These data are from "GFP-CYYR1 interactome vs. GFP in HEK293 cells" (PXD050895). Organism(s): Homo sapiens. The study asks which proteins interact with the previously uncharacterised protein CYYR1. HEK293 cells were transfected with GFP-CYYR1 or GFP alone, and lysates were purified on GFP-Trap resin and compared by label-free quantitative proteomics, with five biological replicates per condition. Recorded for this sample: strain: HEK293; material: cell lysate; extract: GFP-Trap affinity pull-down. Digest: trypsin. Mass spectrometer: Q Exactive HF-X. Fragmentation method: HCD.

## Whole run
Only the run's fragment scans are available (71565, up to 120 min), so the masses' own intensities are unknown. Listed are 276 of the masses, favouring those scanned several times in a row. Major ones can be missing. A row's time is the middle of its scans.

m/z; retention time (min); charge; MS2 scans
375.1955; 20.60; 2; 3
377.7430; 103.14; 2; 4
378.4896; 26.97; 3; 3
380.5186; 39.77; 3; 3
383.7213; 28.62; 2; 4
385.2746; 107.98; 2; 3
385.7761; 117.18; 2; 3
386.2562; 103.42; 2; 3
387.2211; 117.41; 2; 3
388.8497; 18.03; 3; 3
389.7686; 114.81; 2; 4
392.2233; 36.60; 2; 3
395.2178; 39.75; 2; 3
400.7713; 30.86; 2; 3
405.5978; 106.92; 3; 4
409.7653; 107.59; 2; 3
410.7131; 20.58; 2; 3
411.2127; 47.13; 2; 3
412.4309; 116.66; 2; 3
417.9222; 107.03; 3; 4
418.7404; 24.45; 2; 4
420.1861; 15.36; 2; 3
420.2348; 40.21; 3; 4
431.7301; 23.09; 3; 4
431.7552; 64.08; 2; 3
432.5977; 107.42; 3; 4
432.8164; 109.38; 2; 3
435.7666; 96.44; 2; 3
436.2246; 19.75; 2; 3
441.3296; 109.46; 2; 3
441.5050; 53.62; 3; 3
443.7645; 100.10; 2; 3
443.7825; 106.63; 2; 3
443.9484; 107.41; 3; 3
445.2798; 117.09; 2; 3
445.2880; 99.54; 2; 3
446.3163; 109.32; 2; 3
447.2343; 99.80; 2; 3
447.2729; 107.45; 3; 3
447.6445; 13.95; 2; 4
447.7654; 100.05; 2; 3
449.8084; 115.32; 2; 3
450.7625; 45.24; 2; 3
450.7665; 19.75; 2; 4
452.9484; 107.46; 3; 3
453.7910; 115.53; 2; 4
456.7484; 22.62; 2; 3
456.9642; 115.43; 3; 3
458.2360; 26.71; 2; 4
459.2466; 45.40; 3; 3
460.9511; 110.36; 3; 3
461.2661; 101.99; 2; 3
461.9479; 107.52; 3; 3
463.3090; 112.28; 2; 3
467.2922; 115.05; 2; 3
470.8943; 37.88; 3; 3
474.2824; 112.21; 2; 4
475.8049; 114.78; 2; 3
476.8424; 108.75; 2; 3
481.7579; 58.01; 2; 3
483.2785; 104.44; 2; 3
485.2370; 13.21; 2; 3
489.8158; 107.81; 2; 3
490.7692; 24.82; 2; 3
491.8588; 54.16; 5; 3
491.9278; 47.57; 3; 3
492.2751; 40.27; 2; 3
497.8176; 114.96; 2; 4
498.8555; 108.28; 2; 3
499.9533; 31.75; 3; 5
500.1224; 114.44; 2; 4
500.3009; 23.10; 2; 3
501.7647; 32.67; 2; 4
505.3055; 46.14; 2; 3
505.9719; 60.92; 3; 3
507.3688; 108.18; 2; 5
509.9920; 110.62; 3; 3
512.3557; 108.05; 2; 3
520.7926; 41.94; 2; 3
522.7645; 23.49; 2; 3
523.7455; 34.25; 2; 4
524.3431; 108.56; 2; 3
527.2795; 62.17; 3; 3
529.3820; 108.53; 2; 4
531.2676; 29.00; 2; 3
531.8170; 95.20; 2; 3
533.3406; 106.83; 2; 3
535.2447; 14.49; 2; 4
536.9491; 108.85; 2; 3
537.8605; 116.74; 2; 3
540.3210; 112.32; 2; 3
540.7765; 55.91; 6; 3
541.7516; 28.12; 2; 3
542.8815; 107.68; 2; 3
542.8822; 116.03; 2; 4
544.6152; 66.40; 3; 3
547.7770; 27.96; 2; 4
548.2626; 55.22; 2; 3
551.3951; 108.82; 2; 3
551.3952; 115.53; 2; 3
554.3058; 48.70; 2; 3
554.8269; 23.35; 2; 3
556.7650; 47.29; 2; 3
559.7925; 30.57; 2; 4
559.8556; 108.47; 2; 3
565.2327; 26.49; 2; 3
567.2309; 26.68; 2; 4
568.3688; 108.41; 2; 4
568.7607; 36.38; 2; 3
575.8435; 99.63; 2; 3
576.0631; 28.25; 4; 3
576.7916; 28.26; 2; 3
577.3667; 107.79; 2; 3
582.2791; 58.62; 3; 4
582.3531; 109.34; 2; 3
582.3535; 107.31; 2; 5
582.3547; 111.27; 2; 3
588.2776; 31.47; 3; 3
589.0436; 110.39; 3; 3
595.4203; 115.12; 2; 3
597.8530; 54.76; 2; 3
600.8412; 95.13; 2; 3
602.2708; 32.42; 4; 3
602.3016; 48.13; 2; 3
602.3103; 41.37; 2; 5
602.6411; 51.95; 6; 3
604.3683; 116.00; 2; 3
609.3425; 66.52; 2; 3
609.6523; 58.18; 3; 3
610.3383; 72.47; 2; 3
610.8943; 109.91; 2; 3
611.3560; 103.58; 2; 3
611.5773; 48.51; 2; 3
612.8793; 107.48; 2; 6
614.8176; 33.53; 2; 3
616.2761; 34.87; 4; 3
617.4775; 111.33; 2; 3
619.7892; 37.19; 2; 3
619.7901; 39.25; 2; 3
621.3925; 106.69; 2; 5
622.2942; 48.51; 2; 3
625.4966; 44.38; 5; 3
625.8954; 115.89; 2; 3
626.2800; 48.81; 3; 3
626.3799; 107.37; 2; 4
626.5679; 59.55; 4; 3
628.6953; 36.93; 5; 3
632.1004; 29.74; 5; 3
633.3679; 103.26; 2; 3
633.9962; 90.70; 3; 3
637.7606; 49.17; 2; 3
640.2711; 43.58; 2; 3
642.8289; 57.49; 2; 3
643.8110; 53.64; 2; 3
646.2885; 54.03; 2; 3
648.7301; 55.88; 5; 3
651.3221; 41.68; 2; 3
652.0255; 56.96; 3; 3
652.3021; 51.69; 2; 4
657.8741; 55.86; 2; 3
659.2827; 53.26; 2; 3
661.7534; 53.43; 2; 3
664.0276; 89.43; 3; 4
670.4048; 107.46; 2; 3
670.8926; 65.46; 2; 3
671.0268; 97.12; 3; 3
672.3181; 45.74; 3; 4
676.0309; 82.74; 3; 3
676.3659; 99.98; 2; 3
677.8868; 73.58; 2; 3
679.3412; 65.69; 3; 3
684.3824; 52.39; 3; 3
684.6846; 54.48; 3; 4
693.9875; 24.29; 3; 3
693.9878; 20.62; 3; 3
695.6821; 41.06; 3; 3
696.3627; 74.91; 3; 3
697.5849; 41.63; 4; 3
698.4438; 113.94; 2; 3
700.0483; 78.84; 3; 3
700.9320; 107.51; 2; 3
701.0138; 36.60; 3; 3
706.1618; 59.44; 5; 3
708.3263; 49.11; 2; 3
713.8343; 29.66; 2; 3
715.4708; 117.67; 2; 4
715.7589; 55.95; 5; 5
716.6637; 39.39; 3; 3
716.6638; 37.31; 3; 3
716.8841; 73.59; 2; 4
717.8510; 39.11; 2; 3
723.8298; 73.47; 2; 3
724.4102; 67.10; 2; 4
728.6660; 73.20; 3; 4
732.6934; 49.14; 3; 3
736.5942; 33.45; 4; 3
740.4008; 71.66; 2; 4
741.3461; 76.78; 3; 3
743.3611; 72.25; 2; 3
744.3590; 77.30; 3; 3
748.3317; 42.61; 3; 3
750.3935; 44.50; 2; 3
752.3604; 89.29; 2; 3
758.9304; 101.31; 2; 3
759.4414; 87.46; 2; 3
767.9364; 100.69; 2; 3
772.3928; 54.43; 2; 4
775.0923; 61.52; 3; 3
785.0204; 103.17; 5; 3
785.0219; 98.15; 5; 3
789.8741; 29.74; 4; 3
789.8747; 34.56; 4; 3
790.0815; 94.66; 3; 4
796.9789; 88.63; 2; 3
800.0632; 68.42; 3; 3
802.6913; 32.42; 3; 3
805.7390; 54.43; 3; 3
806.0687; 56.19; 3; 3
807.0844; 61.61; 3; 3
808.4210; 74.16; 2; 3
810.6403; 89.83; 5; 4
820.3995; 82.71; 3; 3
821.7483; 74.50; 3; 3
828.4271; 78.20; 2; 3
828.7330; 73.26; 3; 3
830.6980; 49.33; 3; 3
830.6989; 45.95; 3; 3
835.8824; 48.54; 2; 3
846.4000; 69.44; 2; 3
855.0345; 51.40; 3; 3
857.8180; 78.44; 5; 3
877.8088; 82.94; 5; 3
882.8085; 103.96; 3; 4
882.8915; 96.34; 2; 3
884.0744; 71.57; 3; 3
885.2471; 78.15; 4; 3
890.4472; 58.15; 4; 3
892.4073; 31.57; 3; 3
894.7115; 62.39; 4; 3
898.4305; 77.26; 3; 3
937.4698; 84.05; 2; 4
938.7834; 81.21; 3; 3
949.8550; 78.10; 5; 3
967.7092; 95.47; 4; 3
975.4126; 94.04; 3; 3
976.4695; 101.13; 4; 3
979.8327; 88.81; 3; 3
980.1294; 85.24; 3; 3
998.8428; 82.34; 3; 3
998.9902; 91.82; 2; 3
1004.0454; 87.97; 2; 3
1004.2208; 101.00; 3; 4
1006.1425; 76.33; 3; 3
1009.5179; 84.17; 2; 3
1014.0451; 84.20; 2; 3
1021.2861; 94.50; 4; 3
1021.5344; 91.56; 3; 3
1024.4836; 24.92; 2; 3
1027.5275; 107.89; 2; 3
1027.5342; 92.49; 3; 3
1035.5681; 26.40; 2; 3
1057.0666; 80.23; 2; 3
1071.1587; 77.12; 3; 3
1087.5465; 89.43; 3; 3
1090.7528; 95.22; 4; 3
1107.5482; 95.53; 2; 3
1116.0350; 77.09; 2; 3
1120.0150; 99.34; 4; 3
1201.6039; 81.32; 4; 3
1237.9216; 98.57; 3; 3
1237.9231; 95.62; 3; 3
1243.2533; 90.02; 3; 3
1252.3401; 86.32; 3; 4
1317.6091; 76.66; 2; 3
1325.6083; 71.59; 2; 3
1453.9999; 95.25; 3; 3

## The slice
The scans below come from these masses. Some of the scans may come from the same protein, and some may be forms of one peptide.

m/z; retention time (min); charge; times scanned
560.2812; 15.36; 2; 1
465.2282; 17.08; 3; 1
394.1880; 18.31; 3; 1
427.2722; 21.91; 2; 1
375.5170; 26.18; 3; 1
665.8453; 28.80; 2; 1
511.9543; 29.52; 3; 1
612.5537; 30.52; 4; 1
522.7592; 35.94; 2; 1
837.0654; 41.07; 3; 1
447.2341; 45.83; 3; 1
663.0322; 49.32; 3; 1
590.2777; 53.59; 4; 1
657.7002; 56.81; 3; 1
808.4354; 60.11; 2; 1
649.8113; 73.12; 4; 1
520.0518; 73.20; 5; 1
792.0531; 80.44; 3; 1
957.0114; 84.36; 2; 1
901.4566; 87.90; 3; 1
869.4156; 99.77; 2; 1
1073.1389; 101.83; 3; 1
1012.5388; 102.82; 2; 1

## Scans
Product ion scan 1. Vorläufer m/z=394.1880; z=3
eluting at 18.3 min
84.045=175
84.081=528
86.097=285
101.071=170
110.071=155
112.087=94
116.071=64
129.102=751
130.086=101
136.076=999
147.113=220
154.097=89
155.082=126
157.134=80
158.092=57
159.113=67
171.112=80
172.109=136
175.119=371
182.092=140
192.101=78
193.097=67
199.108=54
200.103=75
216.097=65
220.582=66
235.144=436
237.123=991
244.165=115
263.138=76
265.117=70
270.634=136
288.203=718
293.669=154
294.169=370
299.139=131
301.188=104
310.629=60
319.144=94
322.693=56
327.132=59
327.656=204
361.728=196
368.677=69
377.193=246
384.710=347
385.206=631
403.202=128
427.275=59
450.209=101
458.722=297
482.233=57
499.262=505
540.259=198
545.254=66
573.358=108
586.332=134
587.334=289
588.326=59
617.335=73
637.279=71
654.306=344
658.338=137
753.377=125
Shortlist:
- TYYVNHNNR [near certain]
Fragment assignments:
ion	m/z
H immonium	110.071
R-NH3 immonium	112.087
Y immonium	136.076
y1-NH3	158.092
y1	175.119
a2	237.123
b2	265.117
y4^2	270.634
y5-NH3^2	319.144
y5^2	327.656
y6-NH3^2	368.677
y6^2	377.193
y3	403.202
y7-NH3^2	450.209
y7^2	458.722
y4	540.259
y5-NH3	637.279
y5	654.306
y6	753.377

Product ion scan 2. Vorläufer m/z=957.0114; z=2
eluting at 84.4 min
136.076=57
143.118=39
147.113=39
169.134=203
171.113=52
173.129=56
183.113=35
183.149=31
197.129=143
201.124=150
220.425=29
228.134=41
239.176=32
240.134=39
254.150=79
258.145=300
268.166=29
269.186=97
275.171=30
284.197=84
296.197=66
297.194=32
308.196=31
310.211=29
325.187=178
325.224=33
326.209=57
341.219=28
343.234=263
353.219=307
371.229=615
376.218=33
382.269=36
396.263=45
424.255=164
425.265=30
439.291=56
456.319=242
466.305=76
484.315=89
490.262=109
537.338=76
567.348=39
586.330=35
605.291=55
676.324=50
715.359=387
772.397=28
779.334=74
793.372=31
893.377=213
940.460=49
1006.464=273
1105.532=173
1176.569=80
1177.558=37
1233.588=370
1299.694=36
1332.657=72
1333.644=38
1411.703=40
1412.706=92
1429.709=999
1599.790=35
Shortlist:
- ISLGLPVGAVINCADNTGAK [near certain]
Fragment assignments:
ion	m/z
LG-CO internal	143.118
y1	147.113
PV-CO internal	169.134
LG internal	171.113
a2	173.129
b2-H2O	183.113
PV internal	197.129
b2	201.124
IN internal	228.134
PVG internal	254.150
y3-NH3	258.145
GLP internal	268.166
y3	275.171
LGL internal	284.197
b3-H2O	296.197
LPV internal	310.211
PVGA internal	325.187
GAVI internal	341.219
a4	343.234
b4-H2O	353.219
b4	371.229
y4	376.218
PVGAV internal	424.255
a5	456.319
b5-H2O	466.305
b5	484.315
y5	490.262
PVGAVI internal	537.338
y6	605.291
y7	676.324
y15^2	715.359
y8	779.334
y9	893.377
y10	1006.464
y11	1105.532
y12	1176.569
y13	1233.588
y14	1332.657
y15-H2O	1411.703
y15	1429.709

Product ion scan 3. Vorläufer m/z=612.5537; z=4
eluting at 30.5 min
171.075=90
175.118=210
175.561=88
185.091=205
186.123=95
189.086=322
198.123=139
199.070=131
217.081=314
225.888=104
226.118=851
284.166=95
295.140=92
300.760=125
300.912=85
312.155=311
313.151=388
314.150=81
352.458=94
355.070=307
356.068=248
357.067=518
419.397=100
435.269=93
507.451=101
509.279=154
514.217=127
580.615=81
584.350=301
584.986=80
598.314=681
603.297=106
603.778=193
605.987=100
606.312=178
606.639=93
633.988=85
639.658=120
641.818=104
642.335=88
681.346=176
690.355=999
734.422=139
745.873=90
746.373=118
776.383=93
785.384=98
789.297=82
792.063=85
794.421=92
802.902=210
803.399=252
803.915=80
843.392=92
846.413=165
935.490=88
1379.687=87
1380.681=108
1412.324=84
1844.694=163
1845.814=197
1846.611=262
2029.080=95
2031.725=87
Shortlist:
- DTLSNPQSPQPSPYNSPKPQHK [near certain]
Fragment assignments:
ion	m/z
a2	189.086
b2-H2O	199.070
b2	217.081
y2	284.166
b3-H2O	312.155
y4	509.279
b5-NH3	514.217
y10^2	598.314
y17^3	639.658
y11^2	641.818
y12-H2O^2	681.346
y12^2	690.355
y6	734.422
y13-NH3^2	745.873
y13-NH3^2 iso1	746.373
y14^2	802.902
y14^2 iso1	803.399
b8	843.392
y15^2	846.413
y8	935.490
y12	1379.687
y12 iso1	1380.681

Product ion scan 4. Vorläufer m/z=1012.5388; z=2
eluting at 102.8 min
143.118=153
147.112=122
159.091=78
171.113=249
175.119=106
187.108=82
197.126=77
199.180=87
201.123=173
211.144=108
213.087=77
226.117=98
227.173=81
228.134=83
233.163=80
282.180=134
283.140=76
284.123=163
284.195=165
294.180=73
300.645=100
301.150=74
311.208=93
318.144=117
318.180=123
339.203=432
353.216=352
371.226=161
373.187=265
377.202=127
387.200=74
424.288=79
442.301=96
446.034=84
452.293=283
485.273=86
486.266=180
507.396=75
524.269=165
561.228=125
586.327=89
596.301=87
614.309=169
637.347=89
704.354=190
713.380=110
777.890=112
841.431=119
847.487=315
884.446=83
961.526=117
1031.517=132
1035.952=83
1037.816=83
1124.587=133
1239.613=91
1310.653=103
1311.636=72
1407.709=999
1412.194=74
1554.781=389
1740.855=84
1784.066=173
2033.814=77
Shortlist:
- GLLSVFPADYNPLLFTEK [near certain]
Fragment assignments:
ion	m/z
a2	143.118
y1	147.112
b2	171.113
SV internal	187.108
LL-CO internal	199.180
LS internal	201.123
PL internal	211.144
LL internal	227.173
PAD internal	284.123
b3	284.195
b4-H2O	353.216
b4	371.226
y3	377.202
y4	524.269
PADYN internal	561.228
y5	637.347
y12^2	704.354
y13^2	777.890
y7	847.487
y8	961.526
y9	1124.587
y10	1239.613
y11	1310.653
y12	1407.709
y13	1554.781
y15	1740.855

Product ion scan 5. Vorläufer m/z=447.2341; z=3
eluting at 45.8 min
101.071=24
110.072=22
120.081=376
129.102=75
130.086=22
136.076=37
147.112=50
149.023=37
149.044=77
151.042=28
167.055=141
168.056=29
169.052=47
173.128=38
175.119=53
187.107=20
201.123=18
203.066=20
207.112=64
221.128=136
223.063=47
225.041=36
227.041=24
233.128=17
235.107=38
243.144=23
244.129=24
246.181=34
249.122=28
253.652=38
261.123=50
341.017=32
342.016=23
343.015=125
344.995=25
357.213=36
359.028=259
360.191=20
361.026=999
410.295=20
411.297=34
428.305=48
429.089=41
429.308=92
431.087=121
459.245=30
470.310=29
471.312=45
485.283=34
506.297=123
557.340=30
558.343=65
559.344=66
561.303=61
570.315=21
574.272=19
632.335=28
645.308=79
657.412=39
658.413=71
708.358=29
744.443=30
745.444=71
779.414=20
Shortlist:
- KDIFGASDPYVK [near certain]
Fragment assignments:
ion	m/z
F immonium	120.081
y1-H2O	129.102
y1-NH3	130.086
Y immonium	136.076
y1	147.112
b2	244.129
y2	246.181
y4^2	253.652
b3	357.213
b7^2	360.191
y4	506.297
b5	561.303
b6	632.335
y6	708.358

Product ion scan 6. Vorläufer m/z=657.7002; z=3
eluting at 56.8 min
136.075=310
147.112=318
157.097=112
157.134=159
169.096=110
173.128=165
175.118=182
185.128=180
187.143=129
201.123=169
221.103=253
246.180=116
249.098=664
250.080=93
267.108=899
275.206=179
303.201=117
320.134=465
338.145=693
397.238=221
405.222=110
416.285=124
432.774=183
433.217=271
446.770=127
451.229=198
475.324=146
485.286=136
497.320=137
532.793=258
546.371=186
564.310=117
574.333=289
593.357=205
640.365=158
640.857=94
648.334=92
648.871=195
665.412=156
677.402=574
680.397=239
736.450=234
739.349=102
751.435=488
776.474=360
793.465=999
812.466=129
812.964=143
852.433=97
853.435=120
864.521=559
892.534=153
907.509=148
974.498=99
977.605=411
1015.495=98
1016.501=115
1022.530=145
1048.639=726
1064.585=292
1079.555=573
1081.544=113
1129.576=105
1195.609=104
Shortlist:
- LNRLPAAGVGDMVMATVKK [near certain]
Fragment assignments:
ion	m/z
y1	147.112
y2	275.206
b8^2	397.238
b9^2	446.770
y4	475.324
b4	497.320
b11^2	532.793
b6	665.412
y6	677.402
b7	736.450
y7	776.474
b8	793.465
b9	892.534
y8	907.509
y9	1022.530
b11	1064.585
y10	1079.555
b12	1195.609
Probable second peptide in the scan: EHALLAYTLGVK, 2+, precursor 657.87. Ions: y2 246.180, b2 267.108, y3 303.201, b3 338.145, y4 416.285, b4 451.229, b5 564.310, y6 680.397, y7 751.435, y8 864.521, y9 977.605, y10 1048.639

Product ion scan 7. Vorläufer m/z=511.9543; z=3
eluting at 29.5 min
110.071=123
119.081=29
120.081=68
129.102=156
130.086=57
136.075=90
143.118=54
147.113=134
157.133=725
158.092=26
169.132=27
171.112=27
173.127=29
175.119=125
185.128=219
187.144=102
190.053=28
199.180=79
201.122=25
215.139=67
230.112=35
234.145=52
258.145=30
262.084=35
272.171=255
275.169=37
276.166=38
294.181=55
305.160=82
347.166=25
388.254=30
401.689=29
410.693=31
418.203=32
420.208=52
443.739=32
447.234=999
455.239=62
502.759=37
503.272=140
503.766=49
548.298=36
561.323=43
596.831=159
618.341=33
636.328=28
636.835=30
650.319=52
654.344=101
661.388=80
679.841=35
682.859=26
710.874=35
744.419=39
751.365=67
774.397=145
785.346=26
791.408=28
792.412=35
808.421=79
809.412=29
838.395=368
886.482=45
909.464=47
Shortlist:
- LLDHRPVIQGETR [very likely]
Fragment assignments:
ion	m/z
H immonium	110.071
y1-NH3	158.092
y1	175.119
a2	199.180
y2	276.166
y10^2	596.831
b5-NH3	618.341
y11^2	654.344

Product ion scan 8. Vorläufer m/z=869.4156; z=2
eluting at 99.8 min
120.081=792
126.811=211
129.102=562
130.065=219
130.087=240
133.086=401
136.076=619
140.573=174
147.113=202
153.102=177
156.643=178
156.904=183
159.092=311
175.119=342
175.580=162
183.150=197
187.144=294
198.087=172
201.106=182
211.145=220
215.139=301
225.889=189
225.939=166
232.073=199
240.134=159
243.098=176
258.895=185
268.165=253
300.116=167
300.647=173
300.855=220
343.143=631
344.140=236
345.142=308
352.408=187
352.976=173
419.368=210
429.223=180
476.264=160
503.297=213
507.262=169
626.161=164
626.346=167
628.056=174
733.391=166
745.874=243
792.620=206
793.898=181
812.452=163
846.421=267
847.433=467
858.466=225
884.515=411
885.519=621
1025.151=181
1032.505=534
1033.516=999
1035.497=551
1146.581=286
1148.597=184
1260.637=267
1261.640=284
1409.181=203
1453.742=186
Shortlist: none found

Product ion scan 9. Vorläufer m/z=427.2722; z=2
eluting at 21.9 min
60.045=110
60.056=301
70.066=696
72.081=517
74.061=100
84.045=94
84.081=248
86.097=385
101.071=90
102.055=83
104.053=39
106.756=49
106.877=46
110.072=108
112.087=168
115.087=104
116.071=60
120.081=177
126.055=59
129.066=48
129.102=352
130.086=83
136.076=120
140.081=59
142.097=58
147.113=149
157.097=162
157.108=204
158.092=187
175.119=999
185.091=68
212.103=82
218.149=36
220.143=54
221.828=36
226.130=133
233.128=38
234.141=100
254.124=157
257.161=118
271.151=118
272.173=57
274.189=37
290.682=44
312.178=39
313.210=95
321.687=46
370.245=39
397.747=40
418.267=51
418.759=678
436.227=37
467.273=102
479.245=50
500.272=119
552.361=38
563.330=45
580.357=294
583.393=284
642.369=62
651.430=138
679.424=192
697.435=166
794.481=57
Shortlist:
- RNPVLVR [very likely]
Fragment assignments:
ion	m/z
P immonium	70.066
V immonium	72.081
L/I immonium	86.097
R-NH3 immonium	112.087
y1-H2O	157.108
y1-NH3	158.092
y1	175.119
NP internal	212.103
b4^2	234.141
b2-NH3	254.124
y2-NH3	257.161
b2	271.151
y2	274.189
b5^2	290.682
y3-NH3	370.245
parent-H2O^2	418.267
parent-NH3^2	418.759
b4	467.273
a5	552.361
b5-NH3	563.330
b5	580.357
y5	583.393
a6	651.430
b6	679.424
y6	697.435

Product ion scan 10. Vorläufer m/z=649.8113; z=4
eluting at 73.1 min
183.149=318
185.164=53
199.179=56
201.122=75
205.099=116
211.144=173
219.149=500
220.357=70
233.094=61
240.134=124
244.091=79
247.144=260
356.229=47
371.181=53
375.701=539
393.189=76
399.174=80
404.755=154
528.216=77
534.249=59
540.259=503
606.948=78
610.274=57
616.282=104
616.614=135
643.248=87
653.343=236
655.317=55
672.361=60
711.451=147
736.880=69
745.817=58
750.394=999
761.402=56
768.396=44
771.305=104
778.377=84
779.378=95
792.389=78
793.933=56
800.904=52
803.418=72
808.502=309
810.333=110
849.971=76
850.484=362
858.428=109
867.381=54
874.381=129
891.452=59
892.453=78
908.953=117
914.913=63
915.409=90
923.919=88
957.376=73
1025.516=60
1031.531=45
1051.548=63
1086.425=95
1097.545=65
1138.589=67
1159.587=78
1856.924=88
Shortlist:
- GGFHEDQWEKEFEKVPLFMSR [near certain]
Fragment assignments:
ion	m/z
PL-CO internal	183.149
PL internal	211.144
DQ internal	244.091
a4	371.181
y6^2	375.701
y3	393.189
b4	399.174
b5	528.216
EKEF internal	534.249
y4	540.259
b15^3	616.282
b15^3 iso1	616.614
b6	643.248
y5	653.343
b12^2	745.817
y6	750.394
b7	771.305
b13^2	810.333
b14^2	874.381
b15-H2O^2	914.913
b15-NH3^2	915.409
b15^2	923.919
b8	957.376
b9	1086.425

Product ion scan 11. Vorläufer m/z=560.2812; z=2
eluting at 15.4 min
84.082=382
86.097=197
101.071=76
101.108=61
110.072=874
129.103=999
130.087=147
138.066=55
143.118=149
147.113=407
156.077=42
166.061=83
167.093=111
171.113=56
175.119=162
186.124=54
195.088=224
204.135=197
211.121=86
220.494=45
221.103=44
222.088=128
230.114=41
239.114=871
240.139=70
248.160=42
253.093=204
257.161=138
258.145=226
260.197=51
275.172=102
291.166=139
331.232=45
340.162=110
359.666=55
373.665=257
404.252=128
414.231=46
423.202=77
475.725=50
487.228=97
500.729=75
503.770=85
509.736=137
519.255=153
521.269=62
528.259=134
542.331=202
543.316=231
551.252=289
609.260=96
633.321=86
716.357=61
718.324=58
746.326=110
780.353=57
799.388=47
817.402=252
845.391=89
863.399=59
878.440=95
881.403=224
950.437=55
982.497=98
Shortlist:
- HDEINHVQK [near certain]
Fragment assignments:
ion	m/z
K-NH3 immonium	84.082
L/I immonium	86.097
Q immonium	101.071
K immonium	101.108
H immonium	110.072
y1-H2O	129.103
y1-NH3	130.087
y1	147.113
b2	253.093
y2-H2O	257.161
y2-NH3	258.145
y2	275.172
b6^2	373.665
b7^2	423.202
b8^2	487.228
b5	609.260
a6	718.324
b6	746.326
b7	845.391
y8	982.497

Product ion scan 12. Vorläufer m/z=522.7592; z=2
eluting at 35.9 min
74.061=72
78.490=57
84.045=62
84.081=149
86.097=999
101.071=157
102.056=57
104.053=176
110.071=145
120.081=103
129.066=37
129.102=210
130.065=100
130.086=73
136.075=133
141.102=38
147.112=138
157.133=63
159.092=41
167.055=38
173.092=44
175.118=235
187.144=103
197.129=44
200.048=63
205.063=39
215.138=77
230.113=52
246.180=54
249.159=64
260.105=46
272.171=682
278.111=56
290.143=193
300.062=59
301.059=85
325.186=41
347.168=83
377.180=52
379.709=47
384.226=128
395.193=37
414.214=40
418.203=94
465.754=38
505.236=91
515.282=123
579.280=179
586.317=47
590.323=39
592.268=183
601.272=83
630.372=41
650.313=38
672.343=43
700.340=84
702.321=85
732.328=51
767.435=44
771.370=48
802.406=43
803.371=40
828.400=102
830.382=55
Shortlist:
- ITQWEDPR [near certain]
Fragment assignments:
ion	m/z
T immonium	74.061
E-H2O immonium	84.045
L/I immonium	86.097
Q immonium	101.071
E immonium	102.056
W immonium	159.092
y1	175.118
a2	187.144
b2-H2O	197.129
b2	215.138
y2	272.171
b3-H2O	325.186
y5	702.321
y6	830.382
Probable second peptide in the scan: MQKEITALAPSTM[+15.9949]K, 3+, precursor 522.27. Ions: y1 147.112, b2 260.105, y3 395.193, y5 579.280, y6 650.313, b7 802.406

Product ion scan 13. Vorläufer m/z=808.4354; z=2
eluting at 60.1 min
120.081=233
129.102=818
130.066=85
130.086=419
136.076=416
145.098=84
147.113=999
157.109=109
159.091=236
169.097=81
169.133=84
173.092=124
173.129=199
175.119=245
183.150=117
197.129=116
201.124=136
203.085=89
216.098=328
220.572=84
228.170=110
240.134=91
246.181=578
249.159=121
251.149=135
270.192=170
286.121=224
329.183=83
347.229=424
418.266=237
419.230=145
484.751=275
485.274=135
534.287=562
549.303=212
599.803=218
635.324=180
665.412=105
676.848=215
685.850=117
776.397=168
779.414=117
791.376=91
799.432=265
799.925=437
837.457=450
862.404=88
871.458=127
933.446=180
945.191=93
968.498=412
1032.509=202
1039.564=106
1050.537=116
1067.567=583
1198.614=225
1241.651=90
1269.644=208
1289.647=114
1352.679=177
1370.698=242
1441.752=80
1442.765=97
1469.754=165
Shortlist:
- RLPAAGVGDMVMATVK [near certain]
Fragment assignments:
ion	m/z
y1-H2O	129.102
y1-NH3	130.086
AT-CO internal	145.098
y1	147.113
PA internal	169.097
AT internal	173.092
TV-CO internal	173.129
TV internal	201.124
MA internal	203.085
y2-H2O	228.170
PAA internal	240.134
y2	246.181
b2	270.192
y3	347.229
y4	418.266
b9^2	419.230
b10^2	484.751
b11^2	534.287
y5	549.303
b12^2	599.803
b13^2	635.324
b7	665.412
b14-H2O^2	676.848
b14^2	685.850
y7	779.414
parent-H2O^2	799.432
parent-NH3^2	799.925
b9	837.457
y9-H2O	933.446
b10	968.498
a11	1039.564
y10	1050.537
b11	1067.567
b12	1198.614
a13	1241.651
b13	1269.644
b14-H2O	1352.679
b14	1370.698
y15-H2O	1441.752
y15-H2O iso1	1442.765
b15	1469.754

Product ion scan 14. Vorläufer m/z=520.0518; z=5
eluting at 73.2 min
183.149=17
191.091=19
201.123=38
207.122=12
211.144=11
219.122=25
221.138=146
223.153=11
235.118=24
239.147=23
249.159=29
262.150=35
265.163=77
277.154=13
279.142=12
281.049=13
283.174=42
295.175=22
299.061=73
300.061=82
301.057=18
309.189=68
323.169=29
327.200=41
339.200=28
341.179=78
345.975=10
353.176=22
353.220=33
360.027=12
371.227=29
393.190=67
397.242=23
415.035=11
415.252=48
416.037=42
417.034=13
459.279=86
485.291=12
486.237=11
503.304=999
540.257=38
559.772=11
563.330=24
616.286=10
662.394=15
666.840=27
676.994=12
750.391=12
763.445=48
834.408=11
The same neutral mass as scan 10, in a different charge state and at about the same time. Shared peaks include scan 10's b15^3, y3, y4 and y6.
Shortlist:
- GGFHEDQWEKEFEKVPLFMSR [toss-up]
Fragment assignments:
ion	m/z
b4-H2O^2	191.091
y2	262.150
y3	393.190
y4	540.257
b15^3	616.286
y6	750.391

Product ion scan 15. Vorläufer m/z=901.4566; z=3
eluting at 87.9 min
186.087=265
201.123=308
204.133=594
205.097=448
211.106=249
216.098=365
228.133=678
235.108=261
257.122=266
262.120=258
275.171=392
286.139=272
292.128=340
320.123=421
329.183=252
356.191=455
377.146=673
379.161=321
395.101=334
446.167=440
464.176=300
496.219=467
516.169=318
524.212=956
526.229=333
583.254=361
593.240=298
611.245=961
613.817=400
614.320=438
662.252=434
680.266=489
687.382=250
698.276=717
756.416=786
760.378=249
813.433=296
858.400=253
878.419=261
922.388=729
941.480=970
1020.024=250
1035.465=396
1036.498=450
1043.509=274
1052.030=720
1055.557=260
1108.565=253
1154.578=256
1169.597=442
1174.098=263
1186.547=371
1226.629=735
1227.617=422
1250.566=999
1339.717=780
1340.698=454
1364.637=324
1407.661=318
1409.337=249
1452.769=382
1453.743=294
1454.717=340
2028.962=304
Shortlist:
- RVQQMIGQIDGLISQLEM[+15.9949]DQQAGK [very likely]
Fragment assignments:
ion	m/z
y2	204.133
QAG internal	257.122
y3	275.171
IDG internal	286.139
ISQ internal	329.183
VQQ internal	356.191
b11^2	613.817
b11^2 iso1	614.320
b6	756.416
b7	813.433
y8	922.388
b18-H2O^2	1020.024
y9	1035.465
b10	1169.597
b11	1226.629
y11	1250.566
b12	1339.717

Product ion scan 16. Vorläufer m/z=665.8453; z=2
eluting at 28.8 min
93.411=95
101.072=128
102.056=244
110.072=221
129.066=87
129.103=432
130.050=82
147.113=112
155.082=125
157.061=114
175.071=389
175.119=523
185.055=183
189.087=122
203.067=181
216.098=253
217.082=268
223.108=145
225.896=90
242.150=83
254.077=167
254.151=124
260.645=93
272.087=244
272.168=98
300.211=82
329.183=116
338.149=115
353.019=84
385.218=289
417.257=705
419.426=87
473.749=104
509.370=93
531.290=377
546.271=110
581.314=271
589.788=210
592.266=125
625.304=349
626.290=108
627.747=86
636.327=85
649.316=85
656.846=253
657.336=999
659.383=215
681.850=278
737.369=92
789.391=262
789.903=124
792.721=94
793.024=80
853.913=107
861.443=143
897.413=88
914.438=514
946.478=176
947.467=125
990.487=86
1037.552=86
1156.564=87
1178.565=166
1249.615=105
Shortlist:
- RLDEWVDKNR [very likely]
Fragment assignments:
ion	m/z
E immonium	102.056
y1	175.119
b3	385.218
y3	417.257
y7^2	473.749
parent-H2O^2	656.846
parent-NH3^2	657.336
b7-NH3	897.413
b7	914.438
y7	946.478
b9	1156.564

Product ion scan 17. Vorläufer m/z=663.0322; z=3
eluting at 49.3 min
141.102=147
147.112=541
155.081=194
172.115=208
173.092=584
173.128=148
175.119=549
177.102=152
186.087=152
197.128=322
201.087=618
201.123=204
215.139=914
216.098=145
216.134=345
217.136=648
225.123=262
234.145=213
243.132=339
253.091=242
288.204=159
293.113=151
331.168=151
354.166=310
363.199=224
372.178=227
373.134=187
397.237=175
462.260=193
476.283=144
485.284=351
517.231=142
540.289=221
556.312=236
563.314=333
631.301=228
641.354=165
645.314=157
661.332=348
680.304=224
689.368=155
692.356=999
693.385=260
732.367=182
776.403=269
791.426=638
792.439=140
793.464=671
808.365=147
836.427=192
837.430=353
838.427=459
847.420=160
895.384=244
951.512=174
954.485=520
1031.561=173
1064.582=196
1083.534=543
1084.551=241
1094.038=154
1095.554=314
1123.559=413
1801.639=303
Against scan 6, this peptide measures about 16.00 Da heavier. Recurring here: scan 6's b8, b8^2, b11 and y1. Shifted by that mass: that scan's y6 to 693.385, y10 to 1095.554.
Shortlist:
- LNRLPAAGVGDMVM[+15.9949]ATVKK [likely]
- LNRLPAAGVGDM[+15.9949]VMATVKK [long shot]
Fragment assignments, assuming the first:
ion	m/z
y1	147.112
b8^2	397.237
y8^2	462.260
y6	693.385
b8	793.464
b11	1064.582
y10	1095.554
Probable second peptide in the scan: EIEYVETVTSR, 2+, precursor 663.33. Ions: y1 175.119, b2 243.132, y3 363.199, b3 372.178, y5 563.314, y6 692.356, y7 791.426, y8 954.485, y9 1083.534

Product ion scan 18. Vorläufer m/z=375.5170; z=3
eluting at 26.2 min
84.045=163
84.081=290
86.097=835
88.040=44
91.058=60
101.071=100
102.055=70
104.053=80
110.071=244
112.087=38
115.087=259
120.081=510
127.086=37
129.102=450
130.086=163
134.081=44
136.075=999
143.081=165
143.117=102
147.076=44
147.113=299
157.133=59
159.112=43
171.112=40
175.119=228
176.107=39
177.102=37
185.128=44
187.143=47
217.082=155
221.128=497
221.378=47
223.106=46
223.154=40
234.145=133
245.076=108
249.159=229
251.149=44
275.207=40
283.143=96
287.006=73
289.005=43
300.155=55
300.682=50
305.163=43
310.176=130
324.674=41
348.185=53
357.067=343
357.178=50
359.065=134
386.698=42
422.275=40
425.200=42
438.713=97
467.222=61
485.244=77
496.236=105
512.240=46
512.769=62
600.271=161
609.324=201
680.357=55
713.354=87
Shortlist:
- TFYIDHNSK [near certain]
Fragment assignments:
ion	m/z
K-NH3 immonium	84.081
L/I immonium	86.097
D immonium	88.040
H immonium	110.071
F immonium	120.081
y1-H2O	129.102
y1-NH3	130.086
Y immonium	136.075
y1	147.113
a2	221.128
y2	234.145
y3	348.185
y6^2	357.178
y7^2	438.713
y4	485.244
y8^2	512.240
y5	600.271
y6	713.354

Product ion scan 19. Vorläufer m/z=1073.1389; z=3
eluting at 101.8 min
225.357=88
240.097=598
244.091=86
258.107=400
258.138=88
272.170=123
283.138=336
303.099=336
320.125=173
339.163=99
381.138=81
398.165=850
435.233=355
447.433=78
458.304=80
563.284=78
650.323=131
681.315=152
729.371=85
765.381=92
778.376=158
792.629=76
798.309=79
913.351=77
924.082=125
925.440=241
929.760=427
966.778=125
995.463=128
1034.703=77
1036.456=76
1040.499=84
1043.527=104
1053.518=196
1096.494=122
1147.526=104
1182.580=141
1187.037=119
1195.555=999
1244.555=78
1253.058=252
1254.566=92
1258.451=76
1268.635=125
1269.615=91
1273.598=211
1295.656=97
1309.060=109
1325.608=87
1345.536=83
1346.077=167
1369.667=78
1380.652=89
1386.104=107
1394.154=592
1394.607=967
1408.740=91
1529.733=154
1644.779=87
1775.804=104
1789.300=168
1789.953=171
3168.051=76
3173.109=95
Shortlist:
- [+42.0106]-MEQPGQDPTSDDVMDSFLEKFQSQPYR [near certain]
Fragment assignments:
ion	m/z
QPG internal	283.138
b2	303.099
PGQD internal	398.165
y3	435.233
y4	563.284
y5	650.323
y12^2	765.381
y6	778.376
y7	925.440
y16^2	995.463
y8	1053.518
y18^2	1096.494
y9	1182.580
y20-NH3^2	1187.037
y20^2	1195.555
y21-NH3^2	1244.555
y21^2	1253.058
y10	1295.656
y24^2	1394.154
y12	1529.733
y13	1644.779
y14	1775.804

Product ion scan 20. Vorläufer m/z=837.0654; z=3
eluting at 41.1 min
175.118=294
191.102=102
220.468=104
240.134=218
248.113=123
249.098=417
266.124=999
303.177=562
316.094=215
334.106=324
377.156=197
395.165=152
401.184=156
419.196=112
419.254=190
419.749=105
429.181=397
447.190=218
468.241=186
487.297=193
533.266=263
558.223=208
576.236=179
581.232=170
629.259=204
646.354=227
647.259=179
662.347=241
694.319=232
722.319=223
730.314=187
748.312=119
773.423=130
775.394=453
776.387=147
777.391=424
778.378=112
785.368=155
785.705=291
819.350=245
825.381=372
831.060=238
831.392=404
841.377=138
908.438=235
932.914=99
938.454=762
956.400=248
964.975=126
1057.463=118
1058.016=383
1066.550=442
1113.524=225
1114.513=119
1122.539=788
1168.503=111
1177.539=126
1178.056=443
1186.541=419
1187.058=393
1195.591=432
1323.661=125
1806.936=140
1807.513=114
Shortlist:
- HQEGEIFDTEKEKYEITEQR [near certain]
Fragment assignments:
ion	m/z
y1	175.118
b2-H2O	248.113
b2-NH3	249.098
b2	266.124
y2	303.177
b3-H2O	377.156
b3	395.165
y4	533.266
b5	581.232
y5	646.354
y10^2	662.347
b6	694.319
b12^2	722.319
y6	775.394
y12^2	777.391
parent-H2O^3	831.060
parent-NH3^3	831.392
b7	841.377
y14^2	908.438
y7	938.454
b8	956.400
y15^2	964.975
b9	1057.463
y17^2	1058.016
y8	1066.550
y18-H2O^2	1113.524
y18^2	1122.539
b10-H2O	1168.503
y19-H2O^2	1177.539
y19-NH3^2	1178.056
y9	1195.591

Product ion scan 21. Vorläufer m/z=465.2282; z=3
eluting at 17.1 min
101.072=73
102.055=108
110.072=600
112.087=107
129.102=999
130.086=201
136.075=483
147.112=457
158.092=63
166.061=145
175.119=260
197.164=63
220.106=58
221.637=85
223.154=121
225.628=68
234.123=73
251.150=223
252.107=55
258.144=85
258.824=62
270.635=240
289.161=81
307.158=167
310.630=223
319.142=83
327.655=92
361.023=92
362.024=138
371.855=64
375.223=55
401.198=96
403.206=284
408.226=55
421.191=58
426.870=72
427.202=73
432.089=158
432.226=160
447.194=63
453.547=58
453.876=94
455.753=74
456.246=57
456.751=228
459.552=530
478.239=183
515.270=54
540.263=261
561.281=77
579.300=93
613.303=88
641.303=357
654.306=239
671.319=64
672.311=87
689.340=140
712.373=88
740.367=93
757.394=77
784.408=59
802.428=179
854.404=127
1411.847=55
Against scan 1, the neutral mass is about 213.12 Da heavier. Recurring here: scan 1's y1, y3, y4, y4^2, y5 and y5^2. Moved by the same mass: scan 1's b2 to 478.239 (b4 here).
Shortlist:
- GRTYYVNHNNR [near certain]
Fragment assignments:
ion	m/z
H immonium	110.072
R-NH3 immonium	112.087
Y immonium	136.075
b3^2	158.092
y1	175.119
y4^2	270.635
y2	289.161
y5-NH3^2	319.142
y5^2	327.655
y3	403.206
parent-NH3^3	459.552
b4	478.239
y4	540.263
b5	641.303
y5	654.306
a6	712.373
b6	740.367
b7	854.404

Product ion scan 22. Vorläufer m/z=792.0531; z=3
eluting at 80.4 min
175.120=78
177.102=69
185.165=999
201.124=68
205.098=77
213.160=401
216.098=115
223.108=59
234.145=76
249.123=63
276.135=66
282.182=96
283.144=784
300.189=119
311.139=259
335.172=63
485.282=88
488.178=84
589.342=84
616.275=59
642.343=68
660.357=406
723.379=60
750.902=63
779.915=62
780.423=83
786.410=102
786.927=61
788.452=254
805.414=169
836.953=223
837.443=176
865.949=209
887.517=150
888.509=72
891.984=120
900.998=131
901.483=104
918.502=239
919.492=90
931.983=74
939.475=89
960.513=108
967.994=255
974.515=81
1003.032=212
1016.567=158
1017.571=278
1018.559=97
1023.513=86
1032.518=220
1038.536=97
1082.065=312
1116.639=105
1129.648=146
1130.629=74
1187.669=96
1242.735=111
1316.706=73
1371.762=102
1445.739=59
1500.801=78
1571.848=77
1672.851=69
Shortlist:
- YFEGFGDIEEAVVITDRQTGK [near certain]
Fragment assignments:
ion	m/z
a2	283.144
b2	311.139
y5	589.342
y13^2	723.379
y14^2	779.915
y14^2 iso1	780.423
y7	805.414
y15^2	837.443
y16^2	865.949
y8-NH3	901.483
y8	918.502
y17^2	939.475
y18^2	967.994
y9	1017.571
y19-H2O^2	1023.513
y19^2	1032.518
y10	1116.639
y11	1187.669
y12	1316.706
y13	1445.739
Probable second peptide in the scan: LVSAGFQTAEELLEVKPSELSK, 3+, precursor 792.43. Ions: b2 213.160, y2 234.145, b3 300.189, y6 660.357, y7 788.452, y8 887.517, y9 1016.567, y10 1129.648, y11 1242.735, y14 1571.848

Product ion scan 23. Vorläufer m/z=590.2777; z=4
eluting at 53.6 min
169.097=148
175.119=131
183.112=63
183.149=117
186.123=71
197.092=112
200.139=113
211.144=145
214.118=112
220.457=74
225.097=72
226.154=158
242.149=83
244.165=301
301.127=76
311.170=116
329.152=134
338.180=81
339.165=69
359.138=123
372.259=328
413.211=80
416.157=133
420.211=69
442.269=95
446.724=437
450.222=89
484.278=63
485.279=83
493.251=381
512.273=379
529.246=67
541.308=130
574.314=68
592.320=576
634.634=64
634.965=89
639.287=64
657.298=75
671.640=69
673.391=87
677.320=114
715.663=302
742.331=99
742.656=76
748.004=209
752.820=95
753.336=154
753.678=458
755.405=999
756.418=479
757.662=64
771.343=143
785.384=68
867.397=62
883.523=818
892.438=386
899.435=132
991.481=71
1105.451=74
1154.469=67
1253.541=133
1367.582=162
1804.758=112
Shortlist:
- VNDQEGREEFYVHYVGFNR [near certain]
Fragment assignments:
ion	m/z
y1	175.119
a2	186.123
b2-NH3	197.092
b2	214.118
y7^2	446.724
y4	493.251
y5	592.320
y15^3	634.634
y15^3 iso1	634.965
y16^3	677.320
y17^3	715.663
y18^3	753.678
y7	892.438
b11	1367.582

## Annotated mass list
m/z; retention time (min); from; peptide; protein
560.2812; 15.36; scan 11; HDEINHVQK; KAT8
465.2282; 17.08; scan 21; GRTYYVNHNNR; NEDD4L
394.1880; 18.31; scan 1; TYYVNHNNR; NEDD4L
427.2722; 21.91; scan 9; RNPVLVR; RPL6
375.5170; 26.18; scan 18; TFYIDHNSK; NEDD4L
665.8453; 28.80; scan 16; RLDEWVDKNR; KAT8
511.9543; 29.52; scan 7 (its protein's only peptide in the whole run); LLDHRPVIQGETR; BLOC1S5 (rests on one peptide)
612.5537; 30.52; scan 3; DTLSNPQSPQPSPYNSPKPQHK; NEDD4L
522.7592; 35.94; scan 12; ITQWEDPR; NEDD4L (or a close relative)
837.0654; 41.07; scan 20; HQEGEIFDTEKEKYEITEQR; RPL6
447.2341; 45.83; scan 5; KDIFGASDPYVK; NEDD4L
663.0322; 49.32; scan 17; LNRLPAAGVGDMVM[+15.9949]ATVKK (site uncertain); RPL23
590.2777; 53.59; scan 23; VNDQEGREEFYVHYVGFNR; KAT8
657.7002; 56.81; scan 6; LNRLPAAGVGDMVMATVKK; RPL23
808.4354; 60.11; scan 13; RLPAAGVGDMVMATVK; RPL23
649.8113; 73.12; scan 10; GGFHEDQWEKEFEKVPLFMSR; TTC4
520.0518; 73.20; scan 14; GGFHEDQWEKEFEKVPLFMSR (uncertain); TTC4, if the peptide is right
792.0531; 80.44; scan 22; YFEGFGDIEEAVVITDRQTGK; RBM38
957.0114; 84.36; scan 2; ISLGLPVGAVINCADNTGAK; RPL23
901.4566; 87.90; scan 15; RVQQMIGQIDGLISQLEM[+15.9949]DQQAGK; LETM1
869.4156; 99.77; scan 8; no label; -
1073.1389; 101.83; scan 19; [+42.0106]-MEQPGQDPTSDDVMDSFLEKFQSQPYR; TTC4
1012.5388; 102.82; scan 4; GLLSVFPADYNPLLFTEK; RAD54B

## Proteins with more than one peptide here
- Scans 1, 3, 5, 12, 18 and 21: 6 peptides of E3 ubiquitin-protein ligase NEDD4-like (NEDD4L, Q96PU5). These scans cover residues 35-46, 207-217, 472-493 and 564-580 of its 975 residues. 1 of the peptides could also come from a close relative.
- Scans 2, 6, 13 and 17: 3 peptides of Large ribosomal subunit protein uL14 (RPL23, P62829). These scans cover residues 16-35 and 49-67 of its 140 residues.
- Scans 9 and 20: 2 peptides of Large ribosomal subunit protein eL6 (RPL6, Q02878). These scans cover residues 46-52 and 227-246 of its 288 residues.
- Scans 10 and 19: 2 peptides of Tetratricopeptide repeat protein 4 (TTC4, O95801). These scans cover residues 1-48 of its 387 residues. Scan 14 may belong here too.
- Scans 11, 16 and 23: 3 peptides of Histone acetyltransferase KAT8 (KAT8, Q9H7Z6). These scans cover residues 80-108 and 146-154 of its 458 residues.